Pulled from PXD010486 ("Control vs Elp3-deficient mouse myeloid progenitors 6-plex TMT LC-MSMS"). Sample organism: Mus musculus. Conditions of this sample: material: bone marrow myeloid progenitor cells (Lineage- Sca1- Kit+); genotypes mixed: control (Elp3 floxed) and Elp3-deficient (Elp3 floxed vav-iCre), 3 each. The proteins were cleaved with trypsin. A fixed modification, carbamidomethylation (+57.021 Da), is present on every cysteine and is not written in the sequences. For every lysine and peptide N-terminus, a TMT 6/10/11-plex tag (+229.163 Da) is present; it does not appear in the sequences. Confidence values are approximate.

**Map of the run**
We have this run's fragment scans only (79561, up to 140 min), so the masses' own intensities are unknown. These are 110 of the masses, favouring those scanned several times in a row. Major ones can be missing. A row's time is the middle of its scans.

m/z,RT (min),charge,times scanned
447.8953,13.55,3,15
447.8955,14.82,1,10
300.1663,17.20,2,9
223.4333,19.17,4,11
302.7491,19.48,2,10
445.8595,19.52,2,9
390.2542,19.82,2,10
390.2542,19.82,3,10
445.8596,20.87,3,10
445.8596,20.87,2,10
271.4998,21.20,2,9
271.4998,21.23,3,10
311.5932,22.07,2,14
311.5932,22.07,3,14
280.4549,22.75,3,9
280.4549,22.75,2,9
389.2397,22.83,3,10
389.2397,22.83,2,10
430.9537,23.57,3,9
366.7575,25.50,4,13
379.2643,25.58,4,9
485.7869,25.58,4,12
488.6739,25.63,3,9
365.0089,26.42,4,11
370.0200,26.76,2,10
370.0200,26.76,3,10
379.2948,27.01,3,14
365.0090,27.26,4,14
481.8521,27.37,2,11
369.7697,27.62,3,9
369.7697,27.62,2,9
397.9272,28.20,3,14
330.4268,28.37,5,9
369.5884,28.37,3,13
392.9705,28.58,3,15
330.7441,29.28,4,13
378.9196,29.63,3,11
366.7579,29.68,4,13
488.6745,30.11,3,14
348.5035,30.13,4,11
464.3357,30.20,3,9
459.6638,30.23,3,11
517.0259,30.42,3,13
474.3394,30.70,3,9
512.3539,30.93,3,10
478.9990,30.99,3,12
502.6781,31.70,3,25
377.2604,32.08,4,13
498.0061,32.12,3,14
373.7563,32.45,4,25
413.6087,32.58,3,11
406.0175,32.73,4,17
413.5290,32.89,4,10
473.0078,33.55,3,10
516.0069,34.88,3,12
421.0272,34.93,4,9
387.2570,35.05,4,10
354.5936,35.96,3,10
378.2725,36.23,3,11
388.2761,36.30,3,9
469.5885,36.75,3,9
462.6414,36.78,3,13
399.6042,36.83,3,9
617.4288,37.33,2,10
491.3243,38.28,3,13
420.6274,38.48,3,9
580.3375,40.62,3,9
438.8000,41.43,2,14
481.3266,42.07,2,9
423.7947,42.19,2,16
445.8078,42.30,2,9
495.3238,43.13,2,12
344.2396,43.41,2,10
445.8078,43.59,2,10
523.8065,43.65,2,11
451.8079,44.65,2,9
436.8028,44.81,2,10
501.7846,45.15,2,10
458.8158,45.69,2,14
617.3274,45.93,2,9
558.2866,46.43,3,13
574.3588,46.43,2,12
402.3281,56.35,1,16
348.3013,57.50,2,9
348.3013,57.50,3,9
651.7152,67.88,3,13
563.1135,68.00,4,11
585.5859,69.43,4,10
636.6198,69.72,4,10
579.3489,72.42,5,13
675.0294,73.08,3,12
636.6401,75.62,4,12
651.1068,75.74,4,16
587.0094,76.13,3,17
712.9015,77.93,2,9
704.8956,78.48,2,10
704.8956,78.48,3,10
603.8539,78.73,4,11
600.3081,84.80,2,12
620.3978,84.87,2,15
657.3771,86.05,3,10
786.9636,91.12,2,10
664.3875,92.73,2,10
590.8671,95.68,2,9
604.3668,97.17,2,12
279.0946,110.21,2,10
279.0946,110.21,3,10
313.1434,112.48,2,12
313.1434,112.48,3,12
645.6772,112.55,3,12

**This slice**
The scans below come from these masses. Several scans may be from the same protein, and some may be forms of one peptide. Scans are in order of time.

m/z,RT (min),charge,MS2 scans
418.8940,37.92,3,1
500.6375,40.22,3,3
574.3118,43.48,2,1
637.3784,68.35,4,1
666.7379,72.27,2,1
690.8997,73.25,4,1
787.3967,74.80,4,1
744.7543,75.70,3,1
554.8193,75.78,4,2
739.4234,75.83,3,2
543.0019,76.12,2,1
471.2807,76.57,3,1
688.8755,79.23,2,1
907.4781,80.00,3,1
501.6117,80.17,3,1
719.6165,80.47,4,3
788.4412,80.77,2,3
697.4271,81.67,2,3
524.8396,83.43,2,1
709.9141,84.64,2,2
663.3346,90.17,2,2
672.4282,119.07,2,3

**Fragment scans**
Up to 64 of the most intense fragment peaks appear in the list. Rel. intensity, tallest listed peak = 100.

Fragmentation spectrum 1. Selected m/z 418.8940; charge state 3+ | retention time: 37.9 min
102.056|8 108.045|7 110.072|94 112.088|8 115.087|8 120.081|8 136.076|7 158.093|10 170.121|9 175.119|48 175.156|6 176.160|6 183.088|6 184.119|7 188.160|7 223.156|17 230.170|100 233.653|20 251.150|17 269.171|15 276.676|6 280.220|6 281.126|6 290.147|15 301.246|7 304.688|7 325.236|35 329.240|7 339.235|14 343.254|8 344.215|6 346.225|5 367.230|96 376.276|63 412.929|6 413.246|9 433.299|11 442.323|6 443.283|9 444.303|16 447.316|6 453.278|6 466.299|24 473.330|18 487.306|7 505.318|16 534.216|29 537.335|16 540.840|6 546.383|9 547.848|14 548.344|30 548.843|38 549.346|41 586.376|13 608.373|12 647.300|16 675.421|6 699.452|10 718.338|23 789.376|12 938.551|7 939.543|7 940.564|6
Leading candidate: HVAALDEDR
Chance of being right: 99%
Alternatives: -
Peak assignments: intact tag at 230.17, b1 at 367.23, imm H at 110.07, y1 at 175.12, y4 at 534.22, b2 at 466.30, y6 at 718.34, b2^2+ at 233.65, y5 at 647.30, b3 at 537.34, b3^2+ at 269.17, y2 at 290.15, a1 at 339.24, b4 at 608.37, y7 at 789.38, y1-17 at 158.09, imm R-17 at 112.09, imm E at 102.06, b1^2+ at 184.12, b4^2+ at 304.69

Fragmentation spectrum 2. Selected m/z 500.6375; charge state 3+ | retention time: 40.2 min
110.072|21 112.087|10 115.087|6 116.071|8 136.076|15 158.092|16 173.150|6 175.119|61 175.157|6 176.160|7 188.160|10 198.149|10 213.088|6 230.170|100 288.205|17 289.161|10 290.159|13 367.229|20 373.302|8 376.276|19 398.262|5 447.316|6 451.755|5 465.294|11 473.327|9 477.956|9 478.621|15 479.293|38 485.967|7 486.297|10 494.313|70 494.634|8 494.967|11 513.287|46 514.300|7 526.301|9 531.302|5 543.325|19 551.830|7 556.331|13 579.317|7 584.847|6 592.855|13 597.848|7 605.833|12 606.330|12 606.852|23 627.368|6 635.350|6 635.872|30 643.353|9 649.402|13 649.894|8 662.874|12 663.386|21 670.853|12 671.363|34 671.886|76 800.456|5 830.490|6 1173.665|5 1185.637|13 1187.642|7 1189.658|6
Leading candidate: PADSKPGTIR
Chance of being right: 99%
Alternatives: -
Peak assignments: intact tag at 230.17, y7^2+ at 494.31, y1 at 175.12, b3 at 513.29, b5^2+ at 479.29, b8^2+ at 606.85, b9^2+ at 663.39, y5 at 543.33, y2 at 288.21, y1-17 at 158.09, b7^2+ at 556.33, prec-17^3+ at 494.97, imm R-17 at 112.09, y5-17 at 526.30, prec-18^3+ at 494.63, b8-18^2+ at 597.85, y8^2+ at 551.83, b2 at 398.26, y9 at 1173.67

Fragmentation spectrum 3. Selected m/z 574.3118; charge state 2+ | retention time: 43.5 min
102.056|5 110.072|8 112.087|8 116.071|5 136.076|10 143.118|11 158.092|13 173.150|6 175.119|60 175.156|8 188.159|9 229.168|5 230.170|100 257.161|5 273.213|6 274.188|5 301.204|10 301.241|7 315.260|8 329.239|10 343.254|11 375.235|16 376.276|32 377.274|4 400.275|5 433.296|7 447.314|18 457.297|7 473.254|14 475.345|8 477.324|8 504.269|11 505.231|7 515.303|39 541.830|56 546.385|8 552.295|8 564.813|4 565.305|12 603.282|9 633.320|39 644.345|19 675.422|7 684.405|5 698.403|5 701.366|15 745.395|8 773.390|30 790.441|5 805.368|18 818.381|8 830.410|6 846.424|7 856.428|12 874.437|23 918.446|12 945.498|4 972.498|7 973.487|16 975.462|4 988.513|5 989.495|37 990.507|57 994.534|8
Leading candidate: LGDEETVR
Chance of being right: 99%
Alternatives: -
Peak assignments: intact tag at 230.17, y1 at 175.12, b3 at 515.30, y5 at 633.32, b5 at 773.39, b6 at 874.44, b4 at 644.35, y7 at 805.37, y3 at 375.24, y1-17 at 158.09, prec-18^2+ at 565.31, b6-18 at 856.43, b1 at 343.25, imm R-17 at 112.09, a5 at 745.40, a1 at 315.26, b2 at 400.28, y2-17 at 257.16, imm E at 102.06, y2 at 274.19

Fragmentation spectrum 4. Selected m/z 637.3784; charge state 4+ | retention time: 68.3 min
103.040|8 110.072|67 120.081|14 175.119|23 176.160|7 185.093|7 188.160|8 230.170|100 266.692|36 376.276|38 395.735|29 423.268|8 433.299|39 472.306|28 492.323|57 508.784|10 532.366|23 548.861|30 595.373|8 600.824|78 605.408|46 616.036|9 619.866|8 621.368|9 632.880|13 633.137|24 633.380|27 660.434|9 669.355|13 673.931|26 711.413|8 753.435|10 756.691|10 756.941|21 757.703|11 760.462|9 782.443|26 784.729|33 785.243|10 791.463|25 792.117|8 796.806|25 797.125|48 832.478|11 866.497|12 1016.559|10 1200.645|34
Leading candidate: PLAKDLLHPSPEEEKR
Chance of being right: 99%
Alternatives: -
Peak assignments: intact tag at 230.17, y8^2+ at 600.82, imm H at 110.07, b5^2+ at 492.32, b7^2+ at 605.41, y2^2+ at 266.69, y8 at 1200.65, b6^2+ at 548.86, y4^2+ at 395.74, y11^2+ at 782.44, b8^2+ at 673.93, b15^3+ at 791.46, y1 at 175.12, prec-18^4+ at 632.88, y9^2+ at 669.36, y6 at 1016.56, y6^2+ at 508.78, internal PS at 185.09

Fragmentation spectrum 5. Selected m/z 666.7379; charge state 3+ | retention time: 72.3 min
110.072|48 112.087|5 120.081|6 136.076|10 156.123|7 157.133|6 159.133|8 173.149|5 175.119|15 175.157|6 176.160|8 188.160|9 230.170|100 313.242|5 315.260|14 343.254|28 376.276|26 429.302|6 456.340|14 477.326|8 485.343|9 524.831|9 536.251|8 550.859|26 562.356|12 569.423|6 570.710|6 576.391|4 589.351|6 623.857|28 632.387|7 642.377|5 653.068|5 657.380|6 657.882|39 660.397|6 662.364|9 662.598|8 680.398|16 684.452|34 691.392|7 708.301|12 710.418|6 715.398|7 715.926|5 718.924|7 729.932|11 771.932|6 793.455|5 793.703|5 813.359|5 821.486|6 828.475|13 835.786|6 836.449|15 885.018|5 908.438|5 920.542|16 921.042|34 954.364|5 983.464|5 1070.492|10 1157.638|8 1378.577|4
Leading candidate: IILDHEKEWK
Chance of being right: 99%
Alternatives: -
Peak assignments: intact tag at 230.17, imm H at 110.07, y6^2+ at 657.88, b4 at 684.45, b1 at 343.25, y1 at 376.28, b2 at 456.34, a1 at 315.26, y9^2+ at 828.48, y2 at 562.36, y4^2+ at 524.83, y7^2+ at 715.40, y3 at 691.39, b8^2+ at 718.92, b3 at 569.42, b8-17^2+ at 710.42, y5^2+ at 589.35, y8^2+ at 771.93

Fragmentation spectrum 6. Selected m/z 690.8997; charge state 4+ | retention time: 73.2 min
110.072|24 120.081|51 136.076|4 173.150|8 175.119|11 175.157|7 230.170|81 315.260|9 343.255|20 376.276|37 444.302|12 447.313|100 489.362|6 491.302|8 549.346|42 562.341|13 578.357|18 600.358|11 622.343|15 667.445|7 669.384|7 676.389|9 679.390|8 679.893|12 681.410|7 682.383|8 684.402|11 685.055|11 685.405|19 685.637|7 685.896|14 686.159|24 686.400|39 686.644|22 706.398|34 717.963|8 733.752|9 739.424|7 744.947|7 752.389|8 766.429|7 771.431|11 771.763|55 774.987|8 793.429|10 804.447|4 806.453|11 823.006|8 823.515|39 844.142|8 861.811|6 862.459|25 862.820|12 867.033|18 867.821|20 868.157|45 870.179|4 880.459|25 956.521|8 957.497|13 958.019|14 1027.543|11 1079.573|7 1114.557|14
Leading candidate: LTFDSSFSPNTGKKN(+0.98)AK via the M+1 peak
Chance of being right: 90%
Alternatives: -
Peak assignments: y2 at 447.31, intact tag at 230.17, b15^3+ at 771.76, imm F at 120.08, y9^3+ at 549.35, y9^2+ at 823.52, prec-17^4+ at 686.40, y1 at 376.28, b4 at 706.40, b6-18 at 862.46, b6 at 880.46, b1 at 343.26, y13^3+ at 685.41, y10^3+ at 578.36, y10^2+ at 867.03, b8 at 1114.56, y3 at 562.34, b2 at 444.30, y16^3+ at 806.45, b7 at 1027.54, b5 at 793.43, a1 at 315.26, y8^2+ at 774.99, y7^2+ at 717.96, y6^2+ at 667.45

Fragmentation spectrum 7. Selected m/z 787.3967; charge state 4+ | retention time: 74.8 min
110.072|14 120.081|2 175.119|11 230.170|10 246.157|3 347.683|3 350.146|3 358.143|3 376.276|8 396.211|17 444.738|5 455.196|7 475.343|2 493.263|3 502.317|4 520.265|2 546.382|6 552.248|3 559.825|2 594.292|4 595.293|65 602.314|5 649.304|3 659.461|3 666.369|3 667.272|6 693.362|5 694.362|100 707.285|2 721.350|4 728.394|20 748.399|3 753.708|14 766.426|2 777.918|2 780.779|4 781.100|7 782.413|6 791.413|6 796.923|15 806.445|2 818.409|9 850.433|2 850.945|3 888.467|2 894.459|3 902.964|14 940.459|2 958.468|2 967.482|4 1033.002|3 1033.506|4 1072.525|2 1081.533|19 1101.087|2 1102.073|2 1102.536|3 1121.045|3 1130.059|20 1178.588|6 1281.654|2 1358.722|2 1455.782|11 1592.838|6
Leading candidate: SYDVPPPPMEPDHPFYSNISKDR
Chance of being right: 99%
Alternatives: -
Peak assignments: b4 at 694.36, b3 at 595.29, y10^2+ at 728.39, y17^2+ at 1130.06, y16^2+ at 1081.53, y11^2+ at 796.92, y13^2+ at 902.96, imm H at 110.07, y17^3+ at 753.71, y1 at 175.12, y10 at 1455.78, intact tag at 230.17, y19^3+ at 818.41, internal PPME at 455.20, y18^2+ at 1178.59, y11 at 1592.84, b5 at 791.41, internal PPMEPD at 667.27, y13^3+ at 602.31, y15^2+ 13C at 1033.51, y14^2+ at 967.48, y16^3+ at 721.35, internal PDH at 350.15, internal PPPPME at 649.30, a4 at 666.37, internal PPPME at 552.25, y17-18^2+ at 1121.05, y15^2+ at 1033.00, y13-17^2+ at 894.46, internal PME at 358.14, imm F at 120.08, b6 at 888.47, y9 at 1358.72, internal PMEPDH at 707.29, y16-18^2+ at 1072.53

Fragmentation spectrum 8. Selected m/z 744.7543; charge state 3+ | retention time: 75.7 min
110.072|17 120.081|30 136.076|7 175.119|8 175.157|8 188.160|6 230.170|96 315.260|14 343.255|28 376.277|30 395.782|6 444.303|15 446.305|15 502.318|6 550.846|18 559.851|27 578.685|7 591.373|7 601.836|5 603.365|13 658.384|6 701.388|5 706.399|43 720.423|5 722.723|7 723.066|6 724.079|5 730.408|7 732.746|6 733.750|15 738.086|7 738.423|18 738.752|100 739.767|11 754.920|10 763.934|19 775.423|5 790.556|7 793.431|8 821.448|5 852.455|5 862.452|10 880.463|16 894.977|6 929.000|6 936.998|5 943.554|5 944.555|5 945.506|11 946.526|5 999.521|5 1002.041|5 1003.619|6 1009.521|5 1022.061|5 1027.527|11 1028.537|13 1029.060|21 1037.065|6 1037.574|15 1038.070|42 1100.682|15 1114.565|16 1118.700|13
Leading candidate: LTFDSSFSP(+15.99)NTGKK
Chance of being right: 70%
Alternatives: -
Peak assignments: prec-18^3+ at 738.75, intact tag at 230.17, b4 at 706.40, y1 at 376.28, imm F at 120.08, b1 at 343.26, y6^2+ at 559.85, y10^2+ at 763.93, y6-18^2+ at 550.85, b8 at 1114.57, b6 at 880.46, y4^2+ at 446.31, b2 at 444.30, y6-18 at 1100.68, a1 at 315.26, y6 at 1118.70, y7^2+ at 603.37, b7 13C at 1028.54, y13^2+ at 945.51, b7 at 1027.53, b6-18 at 862.45, b5 at 793.43, y3 at 790.56, b3 at 591.37, b13^2+ at 929.00, y12^2+ at 894.98, y3^2+ at 395.78, y9^2+ at 720.42, y11^2+ at 821.45, y13-17^2+ at 937.00, b7-18 at 1009.52, b5-18 at 775.42

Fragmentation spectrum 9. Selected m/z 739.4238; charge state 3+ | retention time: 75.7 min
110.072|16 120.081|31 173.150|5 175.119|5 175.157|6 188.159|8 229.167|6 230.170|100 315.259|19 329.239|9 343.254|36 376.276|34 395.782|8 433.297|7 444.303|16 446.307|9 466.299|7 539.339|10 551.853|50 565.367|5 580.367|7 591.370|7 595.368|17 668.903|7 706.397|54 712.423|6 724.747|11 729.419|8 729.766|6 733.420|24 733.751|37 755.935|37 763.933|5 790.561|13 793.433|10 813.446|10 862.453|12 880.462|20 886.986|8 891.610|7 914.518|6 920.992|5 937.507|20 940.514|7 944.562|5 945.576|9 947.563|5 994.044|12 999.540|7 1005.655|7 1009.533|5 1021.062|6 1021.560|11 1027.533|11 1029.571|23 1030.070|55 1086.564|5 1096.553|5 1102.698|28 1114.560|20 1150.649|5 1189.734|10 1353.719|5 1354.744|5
Leading candidate: LTFDSSFSPNTGKK
Chance of being right: 99%
Alternatives: -
Peak assignments: intact tag at 230.17, b4 at 706.40, y6^2+ at 551.85, y10^2+ at 755.94, prec-17^3+ at 733.75, b1 at 343.25, y1 at 376.28, imm F at 120.08, y6 at 1102.70, prec-18^3+ at 733.42, b6 at 880.46, b8 at 1114.56, y13^2+ at 937.51, a1 at 315.26, y7^2+ at 595.37, b2 at 444.30, y3 at 790.56, b6-18 at 862.45, b7 at 1027.53, y7 at 1189.73, b5 at 793.43, y11^2+ at 813.45, y4^2+ at 446.31, y12^2+ at 886.99, y3^2+ at 395.78, b3 at 591.37, a7 at 999.54, y8^2+ at 668.90, y5 at 1005.66, y4 at 891.61, y9^2+ at 712.42, b13^2+ at 920.99, b7-18 at 1009.53, a8 at 1086.56, b8-18 at 1096.55

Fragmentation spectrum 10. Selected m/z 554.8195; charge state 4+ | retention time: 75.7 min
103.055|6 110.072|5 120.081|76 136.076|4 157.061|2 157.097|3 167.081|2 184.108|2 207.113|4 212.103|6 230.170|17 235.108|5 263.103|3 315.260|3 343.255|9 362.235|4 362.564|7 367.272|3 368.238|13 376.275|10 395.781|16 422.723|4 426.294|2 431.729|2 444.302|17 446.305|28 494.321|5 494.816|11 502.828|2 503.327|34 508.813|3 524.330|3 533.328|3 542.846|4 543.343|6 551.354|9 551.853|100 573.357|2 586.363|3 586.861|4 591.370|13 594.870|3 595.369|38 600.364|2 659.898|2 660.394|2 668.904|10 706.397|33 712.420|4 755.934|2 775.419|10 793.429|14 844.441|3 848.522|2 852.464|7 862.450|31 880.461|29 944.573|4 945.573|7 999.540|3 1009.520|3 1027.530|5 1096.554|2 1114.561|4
The same neutral mass as scan 9, at another charge and at about the same time. Recurring here: scan 9's y1, y3^2+, y4^2+, y6^2+, y7^2+, y8^2+, y9^2+ and y10^2+.
Leading candidate: LTFDSSFSPNTGKK
Chance of being right: 99%
Alternatives: -
Peak assignments: y6^2+ at 551.85, imm F at 120.08, y7^2+ at 595.37, y5^2+ at 503.33, b4 at 706.40, b6-18 at 862.45, b6 at 880.46, y4^2+ at 446.31, intact tag at 230.17, b2 at 444.30, y3^2+ at 395.78, b5 at 793.43, y6^3+ at 368.24, b3 at 591.37, y5-17^2+ at 494.82, b5-18 at 775.42, y8^2+ at 668.90, y1 at 376.28, b1 at 343.26, a6 at 852.46, y6-17^2+ at 543.34, internal PN at 212.10, b7 at 1027.53, y5-18^2+ at 494.32, internal SF at 235.11, internal SF-28 at 207.11, b8 at 1114.56, y6-18^2+ at 542.85, y7-17^2+ at 586.86, y9^2+ at 712.42, internal FD at 263.10, a1 at 315.26, a7 at 999.54, y7-18^2+ at 586.36, b7-18 at 1009.52, y2^2+ at 367.27, y8-17^2+ at 660.39, y8-18^2+ at 659.90, b8-18 at 1096.55, b3-18 at 573.36, b2-18 at 426.29, internal PN-28 at 184.11, y10^2+ at 755.93

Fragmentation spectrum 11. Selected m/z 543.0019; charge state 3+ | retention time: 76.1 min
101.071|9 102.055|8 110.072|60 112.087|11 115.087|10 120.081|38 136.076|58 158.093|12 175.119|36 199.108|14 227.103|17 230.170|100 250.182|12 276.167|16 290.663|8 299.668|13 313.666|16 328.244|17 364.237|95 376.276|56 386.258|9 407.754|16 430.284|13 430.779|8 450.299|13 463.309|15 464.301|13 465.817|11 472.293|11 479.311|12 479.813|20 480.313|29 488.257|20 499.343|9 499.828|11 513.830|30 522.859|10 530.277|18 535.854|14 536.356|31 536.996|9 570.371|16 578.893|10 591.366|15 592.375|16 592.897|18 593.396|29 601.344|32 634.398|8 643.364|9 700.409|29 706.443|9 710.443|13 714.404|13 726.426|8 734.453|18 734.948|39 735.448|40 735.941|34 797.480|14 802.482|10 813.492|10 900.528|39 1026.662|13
Leading candidate: LRLDSIVIQQGR
Chance of being right: 99%
Alternatives: -
Peak assignments: intact tag at 230.17, b4^2+ at 364.24, y8 at 900.53, y1 at 175.12, y5 at 601.34, b7^2+ at 513.83, y6 at 700.41, y4 at 488.26, b5^2+ at 407.75, b8^2+ at 570.37, b5-17 at 797.48, b4-17 at 710.44, b6^2+ at 464.30, b7 at 1026.66, y1-17 at 158.09, b2^2+ at 250.18, imm R-17 at 112.09, y7 at 813.49, prec-18^3+ at 537.00, imm Q at 101.07, b9^2+ at 634.40

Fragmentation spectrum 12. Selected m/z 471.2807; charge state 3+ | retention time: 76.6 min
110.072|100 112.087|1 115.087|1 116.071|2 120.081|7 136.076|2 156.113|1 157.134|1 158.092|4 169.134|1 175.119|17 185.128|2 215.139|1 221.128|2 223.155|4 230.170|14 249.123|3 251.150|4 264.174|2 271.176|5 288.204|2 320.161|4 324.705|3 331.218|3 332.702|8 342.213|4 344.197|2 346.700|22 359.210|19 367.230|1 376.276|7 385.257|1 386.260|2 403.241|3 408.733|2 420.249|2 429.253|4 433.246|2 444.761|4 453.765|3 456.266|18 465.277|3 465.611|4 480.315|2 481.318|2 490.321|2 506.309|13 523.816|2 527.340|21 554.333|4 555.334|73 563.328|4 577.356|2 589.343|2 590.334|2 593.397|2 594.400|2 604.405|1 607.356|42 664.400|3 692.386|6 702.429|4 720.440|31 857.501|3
Leading candidate: IPDHLSSGK
Chance of being right: 65%
Alternatives: -
Peak assignments: imm H at 110.07, b3 at 555.33, y4 at 607.36, y5 at 720.44, b4^2+ at 346.70, a3 at 527.34, intact tag at 230.17, y1 at 376.28, b4 at 692.39, y6^2+ at 429.25, prec-17^3+ at 465.61, internal HL at 251.15, internal HL-28 at 223.16, y5-18 at 702.43, prec-18^3+ at 465.28, y6 at 857.50, b5^2+ at 403.24, a4 at 664.40, y6-18^2+ at 420.25, y4-18 at 589.34, y4-17 at 590.33

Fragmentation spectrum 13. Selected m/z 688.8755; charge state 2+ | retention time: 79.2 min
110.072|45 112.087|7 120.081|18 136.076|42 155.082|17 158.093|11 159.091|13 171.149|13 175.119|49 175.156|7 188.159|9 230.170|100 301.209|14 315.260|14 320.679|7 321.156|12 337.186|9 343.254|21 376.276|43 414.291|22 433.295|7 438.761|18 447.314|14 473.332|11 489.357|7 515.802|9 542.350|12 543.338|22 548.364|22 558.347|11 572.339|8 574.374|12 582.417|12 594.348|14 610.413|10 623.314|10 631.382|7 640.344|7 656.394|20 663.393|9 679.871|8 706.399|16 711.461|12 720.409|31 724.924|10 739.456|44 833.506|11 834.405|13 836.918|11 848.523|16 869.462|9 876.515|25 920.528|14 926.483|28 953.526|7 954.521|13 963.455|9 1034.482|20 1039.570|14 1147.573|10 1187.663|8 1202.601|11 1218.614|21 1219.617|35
Leading candidate: LAEYYGLYR
Chance of being right: 99%
Alternatives: -
Peak assignments: intact tag at 230.17, y1 at 175.12, imm Y at 136.08, b6 at 926.48, b3 at 543.34, b2 at 414.29, b1 at 343.25, y8 at 1034.48, b4 at 706.40, b7 at 1039.57, a1 at 315.26, y6 at 834.41, y2-17 at 321.16, y1-17 at 158.09, b5 at 869.46, y7 at 963.46, prec-18^2+ at 679.87, imm R-17 at 112.09

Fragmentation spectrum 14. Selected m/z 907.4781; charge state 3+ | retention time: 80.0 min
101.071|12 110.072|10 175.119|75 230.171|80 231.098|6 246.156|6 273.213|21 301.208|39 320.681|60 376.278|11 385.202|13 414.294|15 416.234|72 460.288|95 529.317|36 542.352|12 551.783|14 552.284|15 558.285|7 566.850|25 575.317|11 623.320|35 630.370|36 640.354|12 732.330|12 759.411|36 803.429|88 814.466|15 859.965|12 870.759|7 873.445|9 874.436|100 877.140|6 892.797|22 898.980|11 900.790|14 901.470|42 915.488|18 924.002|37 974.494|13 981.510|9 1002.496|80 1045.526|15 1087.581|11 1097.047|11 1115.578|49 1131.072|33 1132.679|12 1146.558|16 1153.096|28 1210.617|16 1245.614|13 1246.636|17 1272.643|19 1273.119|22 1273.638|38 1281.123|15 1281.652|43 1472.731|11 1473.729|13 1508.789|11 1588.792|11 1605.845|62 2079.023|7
Leading candidate: ADLTEDQLPSCESLKDTIAR
Chance of being right: 99%
Alternatives: -
Peak assignments: b6 at 874.44, y4 at 460.29, y12^2+ at 803.43, b7 at 1002.50, intact tag at 230.17, y1 at 175.12, b2 at 416.23, y12 at 1605.85, b8 at 1115.58, b10-18 at 1281.65, prec-18^3+ at 901.47, b1 at 301.21, y14^2+ at 924.00, b4 at 630.37, b3 at 529.32, b5 at 759.41, b16^2+ at 1131.07, y18^2+ at 1153.10, y8^2+ at 566.85, a1 at 273.21, y14-17^2+ at 915.49, y19^2+ at 1210.62, a7 at 974.49, y8 at 1132.68, imm Q at 101.07, y13^2+ at 859.97, y11 at 1508.79, y5 at 575.32, a8 at 1087.58, y15^2+ at 981.51, y5-17 at 558.29, y2 at 246.16, internal TE at 231.10

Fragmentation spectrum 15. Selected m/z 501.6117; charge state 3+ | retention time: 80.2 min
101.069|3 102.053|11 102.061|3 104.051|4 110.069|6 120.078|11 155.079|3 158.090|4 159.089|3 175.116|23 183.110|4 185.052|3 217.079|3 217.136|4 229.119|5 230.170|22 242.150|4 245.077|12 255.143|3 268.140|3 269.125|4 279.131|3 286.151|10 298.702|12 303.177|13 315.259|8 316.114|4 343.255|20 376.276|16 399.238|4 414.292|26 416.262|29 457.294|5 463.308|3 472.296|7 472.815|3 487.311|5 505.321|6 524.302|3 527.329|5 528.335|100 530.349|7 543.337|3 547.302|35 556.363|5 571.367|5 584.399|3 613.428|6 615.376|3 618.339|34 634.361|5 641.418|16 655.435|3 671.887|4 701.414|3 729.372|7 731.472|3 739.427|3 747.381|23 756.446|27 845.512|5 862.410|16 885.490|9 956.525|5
Leading candidate: LANIDEAMLQR
Chance of being right: 99%
Alternatives: -
Peak assignments: b3 at 528.34, y4 at 547.30, y5 at 618.34, y3 at 416.26, b5 at 756.45, b2 at 414.29, y6 at 747.38, intact tag at 230.17, b1 at 343.26, b4 at 641.42, y7 at 862.41, y2 at 303.18, internal DE at 245.08, y2-17 at 286.15, b6 at 885.49, a1 at 315.26, y6-18 at 729.37, a4 at 613.43, b7 at 956.53, internal ID at 229.12, internal DEA at 316.11, imm M at 104.05, y3-17 at 399.24, internal LQ at 242.15, y1-17 at 158.09

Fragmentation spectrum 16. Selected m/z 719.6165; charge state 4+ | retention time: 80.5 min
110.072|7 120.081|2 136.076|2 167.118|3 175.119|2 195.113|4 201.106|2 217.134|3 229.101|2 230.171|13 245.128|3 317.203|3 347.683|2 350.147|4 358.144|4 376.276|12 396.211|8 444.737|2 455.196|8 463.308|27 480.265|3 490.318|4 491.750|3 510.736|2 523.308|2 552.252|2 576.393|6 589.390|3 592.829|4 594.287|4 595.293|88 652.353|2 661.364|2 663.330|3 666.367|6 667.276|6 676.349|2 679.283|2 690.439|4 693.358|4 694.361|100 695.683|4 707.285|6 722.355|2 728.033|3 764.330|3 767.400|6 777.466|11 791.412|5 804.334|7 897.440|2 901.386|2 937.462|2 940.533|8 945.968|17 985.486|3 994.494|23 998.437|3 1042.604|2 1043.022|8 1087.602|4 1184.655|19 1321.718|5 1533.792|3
Relative to scan 7, the neutral mass is about 271.12 Da lighter. Recurring here: that scan's b3, b4 and b5. Shifted by that mass, divided by the ion's charge: that scan's y9 to 1087.60 (y7 here), y10 to 1184.66 (y8 here), y10^2+ to 592.83 (y8^2+ here), y11 to 1321.72 (y9 here), y11^2+ to 661.36 (y9^2+ here).
Leading candidate: SYDVPPPPMEPDHPFYSNISK
Chance of being right: 99%
Alternatives: -
Peak assignments: b4 at 694.36, b3 at 595.29, y2 at 463.31, y15^2+ at 994.49, y8 at 1184.66, y14^2+ at 945.97, intact tag at 230.17, y1 at 376.28, y5 at 777.47, y6 at 940.53, y16^2+ at 1043.02, internal PPME at 455.20, imm H at 110.07, y11^2+ at 767.40, a4 at 666.37, internal PMEPDH at 707.29, y3 at 576.39, internal PPMEPD at 667.28, y9 at 1321.72, b5 at 791.41, y4 at 690.44, internal PME at 358.14, y8^2+ at 592.83, internal PP at 195.11, y16^3+ at 695.68, y7 at 1087.60, internal PDH at 350.15, internal PF at 245.13, y11 at 1533.79, b2 at 480.27, y15^3+ at 663.33, internal PF-28 at 217.13, internal PP-28 at 167.12, y15-18^2+ at 985.49, y17^3+ at 728.03, b1 at 317.20, imm Y at 136.08, y9-18^2+ at 652.35, y9^2+ at 661.36, internal PM at 229.10, y14-17^2+ at 937.46, imm F at 120.08, internal PPPME at 552.25, b4-18 at 676.35, internal PM-28 at 201.11, internal PFYSNI at 722.36, y13^2+ at 897.44

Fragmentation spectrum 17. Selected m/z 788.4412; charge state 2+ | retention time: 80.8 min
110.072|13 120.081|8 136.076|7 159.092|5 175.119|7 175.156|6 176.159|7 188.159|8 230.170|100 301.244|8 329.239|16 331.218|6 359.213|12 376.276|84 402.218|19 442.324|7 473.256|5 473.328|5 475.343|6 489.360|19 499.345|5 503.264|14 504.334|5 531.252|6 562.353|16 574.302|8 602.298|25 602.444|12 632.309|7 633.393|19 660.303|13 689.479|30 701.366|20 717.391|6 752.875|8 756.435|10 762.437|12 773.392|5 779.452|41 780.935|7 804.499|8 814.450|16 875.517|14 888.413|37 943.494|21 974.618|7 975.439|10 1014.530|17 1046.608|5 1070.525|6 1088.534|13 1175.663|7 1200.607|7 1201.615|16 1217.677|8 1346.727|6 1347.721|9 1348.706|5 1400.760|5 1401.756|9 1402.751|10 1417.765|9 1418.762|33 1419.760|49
Leading candidate: ENEVLEAWK
Chance of being right: 99%
Alternatives: -
Peak assignments: intact tag at 230.17, y1 at 376.28, b3 at 602.30, b6 at 943.49, b4 at 701.37, y3 at 633.39, b7 at 1014.53, y2 at 562.35, b5 at 814.45, y5 at 875.52, y4 at 762.44, b1 at 359.21, a3 at 574.30, y8 at 1217.68, b8 at 1200.61, a1 at 331.22, b2 at 473.26, imm W at 159.09
Likely interfering peptide: GDEELDSLIK (2+, m/z 788.95): b2 at 402.22, y2 at 489.36, y3 at 602.44, b4 at 660.30, y4 at 689.48, b5 at 773.39, y5 at 804.50, b6 at 888.41, b8 at 1088.53, b9 at 1201.62

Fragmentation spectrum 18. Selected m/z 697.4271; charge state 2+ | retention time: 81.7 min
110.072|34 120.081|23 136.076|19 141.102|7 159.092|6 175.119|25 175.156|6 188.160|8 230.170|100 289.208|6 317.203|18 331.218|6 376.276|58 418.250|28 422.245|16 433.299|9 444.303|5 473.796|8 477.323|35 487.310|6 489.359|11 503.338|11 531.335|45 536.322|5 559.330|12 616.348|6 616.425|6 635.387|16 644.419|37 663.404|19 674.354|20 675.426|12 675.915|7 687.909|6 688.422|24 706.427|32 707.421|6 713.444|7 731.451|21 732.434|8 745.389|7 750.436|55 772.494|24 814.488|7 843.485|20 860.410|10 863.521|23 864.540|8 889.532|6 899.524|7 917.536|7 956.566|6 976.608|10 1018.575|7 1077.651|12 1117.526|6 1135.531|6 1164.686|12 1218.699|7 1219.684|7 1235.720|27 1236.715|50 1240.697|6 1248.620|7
Leading candidate: STLISWTK
Chance of being right: 99%
Alternatives: -
Peak assignments: intact tag at 230.17, y1 at 376.28, y4 at 750.44, b3 at 531.34, b4 at 644.42, y2 at 477.32, b2 at 418.25, prec-18^2+ at 688.42, y5 at 863.52, b5 at 731.45, y3 at 663.40, b1 at 317.20, y7 at 1077.65, a3 at 503.34, y6 at 976.61, b7 at 1018.58, b6 at 917.54, b5-18 at 713.44, b6-18 at 899.52, a6 at 889.53, a4 at 616.43, imm W at 159.09, a1 at 289.21

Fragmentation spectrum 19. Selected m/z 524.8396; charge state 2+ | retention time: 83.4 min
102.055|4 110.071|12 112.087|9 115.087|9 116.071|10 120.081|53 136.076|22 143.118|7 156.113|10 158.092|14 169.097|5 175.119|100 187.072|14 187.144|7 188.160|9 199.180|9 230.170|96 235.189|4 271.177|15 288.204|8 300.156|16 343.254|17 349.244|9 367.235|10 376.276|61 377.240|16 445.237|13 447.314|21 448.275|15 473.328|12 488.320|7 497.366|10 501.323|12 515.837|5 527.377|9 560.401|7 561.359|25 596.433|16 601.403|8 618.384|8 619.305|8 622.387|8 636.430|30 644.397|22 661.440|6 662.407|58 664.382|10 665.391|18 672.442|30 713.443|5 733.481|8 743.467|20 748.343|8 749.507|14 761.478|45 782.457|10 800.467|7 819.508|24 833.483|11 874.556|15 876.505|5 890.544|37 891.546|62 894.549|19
Leading candidate: FALTVIR
Chance of being right: 99%
Alternatives: -
Peak assignments: y1 at 175.12, intact tag at 230.17, b4 at 662.41, imm F at 120.08, b5 at 761.48, y6 at 672.44, b3 at 561.36, b4-18 at 644.40, b5-18 at 743.47, b1 at 377.24, y2-17 at 271.18, b2 at 448.28, b6 at 874.56, y1-17 at 158.09, a1 at 349.24, imm R-17 at 112.09, y5 at 601.40, a5 at 733.48, y2 at 288.20, y4 at 488.32, prec-18^2+ at 515.84

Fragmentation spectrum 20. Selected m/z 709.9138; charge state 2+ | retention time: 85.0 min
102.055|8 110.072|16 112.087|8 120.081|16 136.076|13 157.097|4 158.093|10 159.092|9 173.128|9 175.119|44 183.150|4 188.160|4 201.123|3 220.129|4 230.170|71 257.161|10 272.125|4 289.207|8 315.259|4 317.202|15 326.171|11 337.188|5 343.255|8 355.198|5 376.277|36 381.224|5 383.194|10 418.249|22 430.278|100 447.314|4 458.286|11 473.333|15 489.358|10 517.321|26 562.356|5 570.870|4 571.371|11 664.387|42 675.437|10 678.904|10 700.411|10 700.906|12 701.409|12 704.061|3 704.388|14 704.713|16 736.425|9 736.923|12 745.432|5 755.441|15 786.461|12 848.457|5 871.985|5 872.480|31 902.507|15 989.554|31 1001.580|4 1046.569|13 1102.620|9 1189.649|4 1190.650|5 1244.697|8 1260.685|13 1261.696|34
Leading candidate: STVFPLDGVVR
Chance of being right: 99%
Alternatives: -
Peak assignments: y4 at 430.28, intact tag at 230.17, y1 at 175.12, b4 at 664.39, b7 at 989.55, b3 at 517.32, b2 at 418.25, imm F at 120.08, y7 at 755.44, b1 at 317.20, y8 at 902.51, b8 at 1046.57, prec-17^2+ at 701.41, prec-18^2+ at 700.91, internal PLD at 326.17, internal PLDG at 383.19, y2-17 at 257.16, y1-17 at 158.09, internal TV-28 at 173.13, y10 at 1102.62, imm R-17 at 112.09, b10 at 1244.70, a1 at 289.21, y9 at 1001.58, internal GV at 157.10, internal DGV at 272.13, internal TV at 201.12

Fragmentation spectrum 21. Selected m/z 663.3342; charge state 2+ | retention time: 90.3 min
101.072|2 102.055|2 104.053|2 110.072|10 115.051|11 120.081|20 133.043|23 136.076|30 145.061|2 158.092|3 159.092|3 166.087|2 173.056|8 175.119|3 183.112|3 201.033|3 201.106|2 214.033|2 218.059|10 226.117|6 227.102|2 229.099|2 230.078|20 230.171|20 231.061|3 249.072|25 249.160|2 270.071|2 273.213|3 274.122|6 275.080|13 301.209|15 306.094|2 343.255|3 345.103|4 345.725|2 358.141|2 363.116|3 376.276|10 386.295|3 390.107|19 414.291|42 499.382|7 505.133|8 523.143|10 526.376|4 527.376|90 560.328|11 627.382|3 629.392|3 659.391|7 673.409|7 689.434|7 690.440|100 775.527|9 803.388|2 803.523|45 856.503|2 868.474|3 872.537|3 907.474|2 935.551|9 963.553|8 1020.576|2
Leading candidate: ALLYLCGGDD
Chance of being right: 99%
Alternatives: -
Peak assignments: b4 at 690.44, b3 at 527.38, b5 at 803.52, b2 at 414.29, imm Y at 136.08, y2 at 249.07, imm C(cam) at 133.04, intact tag at 230.17, internal GGD at 230.08, internal CGGD at 390.11, b1 at 301.21, internal CGG at 275.08, internal GG at 115.05, internal CG at 218.06, y5 at 523.14, a5 at 775.53, internal GD at 173.06, y5-18 at 505.13, b6 at 963.55, a3 at 499.38, internal LC at 274.12, y4-18 at 345.10, y2-18 at 231.06, a2 at 386.30, y4 at 363.12, a1 at 273.21, b7 at 1020.58, y3 at 306.09, internal GD-28 at 145.06

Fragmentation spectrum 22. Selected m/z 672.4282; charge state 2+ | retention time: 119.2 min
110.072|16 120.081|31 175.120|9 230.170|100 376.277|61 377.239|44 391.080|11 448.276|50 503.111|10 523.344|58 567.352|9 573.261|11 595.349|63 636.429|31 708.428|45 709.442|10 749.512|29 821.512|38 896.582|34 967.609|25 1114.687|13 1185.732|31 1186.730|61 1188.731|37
Leading candidate: FAFLLFK
Chance of being right: 99%
Alternatives: -
Peak assignments: intact tag at 230.17, b3 at 595.35, y1 at 376.28, y2 at 523.34, b2 at 448.28, b4 at 708.43, b1 at 377.24, b5 at 821.51, y5 at 896.58, y3 at 636.43, imm F at 120.08, y4 at 749.51, y6 at 967.61, a3 at 567.35

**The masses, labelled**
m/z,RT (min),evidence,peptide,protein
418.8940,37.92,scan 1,HVAALDEDR,Hk3
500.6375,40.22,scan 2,PADSKPGTIR,Nme1 (or a close relative)
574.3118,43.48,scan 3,LGDEETVR,Pgam1 (or a close relative)
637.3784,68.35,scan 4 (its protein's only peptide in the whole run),PLAKDLLHPSPEEEKR,Rps27 (rests on one peptide)
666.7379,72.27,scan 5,IILDHEKEWK,Rars1
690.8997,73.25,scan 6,LTFDSSFSPNTGKKN(+0.98)AK via the M+1 peak,Vdac1
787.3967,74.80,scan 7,SYDVPPPPMEPDHPFYSNISKDR,Pgam1
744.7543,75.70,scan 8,LTFDSSFSP(+15.99)NTGKK (uncertain),"Vdac1, if the peptide is right"
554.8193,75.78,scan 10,LTFDSSFSPNTGKK,Vdac1
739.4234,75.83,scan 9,LTFDSSFSPNTGKK,Vdac1
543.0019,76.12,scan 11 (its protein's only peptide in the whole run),LRLDSIVIQQGR,Smarca5 (or a close relative) (rests on one peptide)
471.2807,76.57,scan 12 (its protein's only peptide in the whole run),IPDHLSSGK (uncertain),"Lrif1, if the peptide is right (rests on one peptide)"
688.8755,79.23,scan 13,LAEYYGLYR,Mrpl38
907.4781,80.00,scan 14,ADLTEDQLPSCESLKDTIAR,Pgam1
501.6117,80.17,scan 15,LANIDEAMLQR,Rars1
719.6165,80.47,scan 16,SYDVPPPPMEPDHPFYSNISK,Pgam1
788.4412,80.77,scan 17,ENEVLEAWK,Sptbn1
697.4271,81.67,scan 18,STLISWTK,Hk3
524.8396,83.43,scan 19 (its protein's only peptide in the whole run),FALTVIR,Tigar (rests on one peptide)
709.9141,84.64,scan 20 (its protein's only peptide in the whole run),STVFPLDGVVR,Mcm3ap (rests on one peptide)
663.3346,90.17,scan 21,ALLYLCGGDD,Anxa2
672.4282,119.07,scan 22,FAFLLFK,Mrpl38

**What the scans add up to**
- Scans 1 and 18: 2 peptides of Hexokinase-3 (Hk3, Q3TRM8). These scans cover residues 177-184 and 255-263 of its 922 residues.
- Scans 3, 7, 14 and 16: 4 peptides of Phosphoglycerate mutase 1 (Pgam1, Q9DBJ1). These scans cover residues 118-140, 143-162 and 233-240 of its 254 residues. 1 of the peptides could also come from a close relative.
- Scans 5 and 15: 2 peptides of Arginine--tRNA ligase, cytoplasmic (Rars1, Q9D0I9). These scans cover residues 547-557 and 564-573 of its 660 residues.
- Scans 6, 9 and 10: 2 peptides of Non-selective voltage-gated ion channel VDAC1 (Vdac1, Q60932). These scans cover residues 110-126 of its 296 residues. Scan 8 may belong here too.
- Scans 13 and 22: 2 peptides of Large ribosomal subunit protein mL38 (Mrpl38, Q8K2M0). These scans cover residues 151-159 and 268-274 of its 380 residues.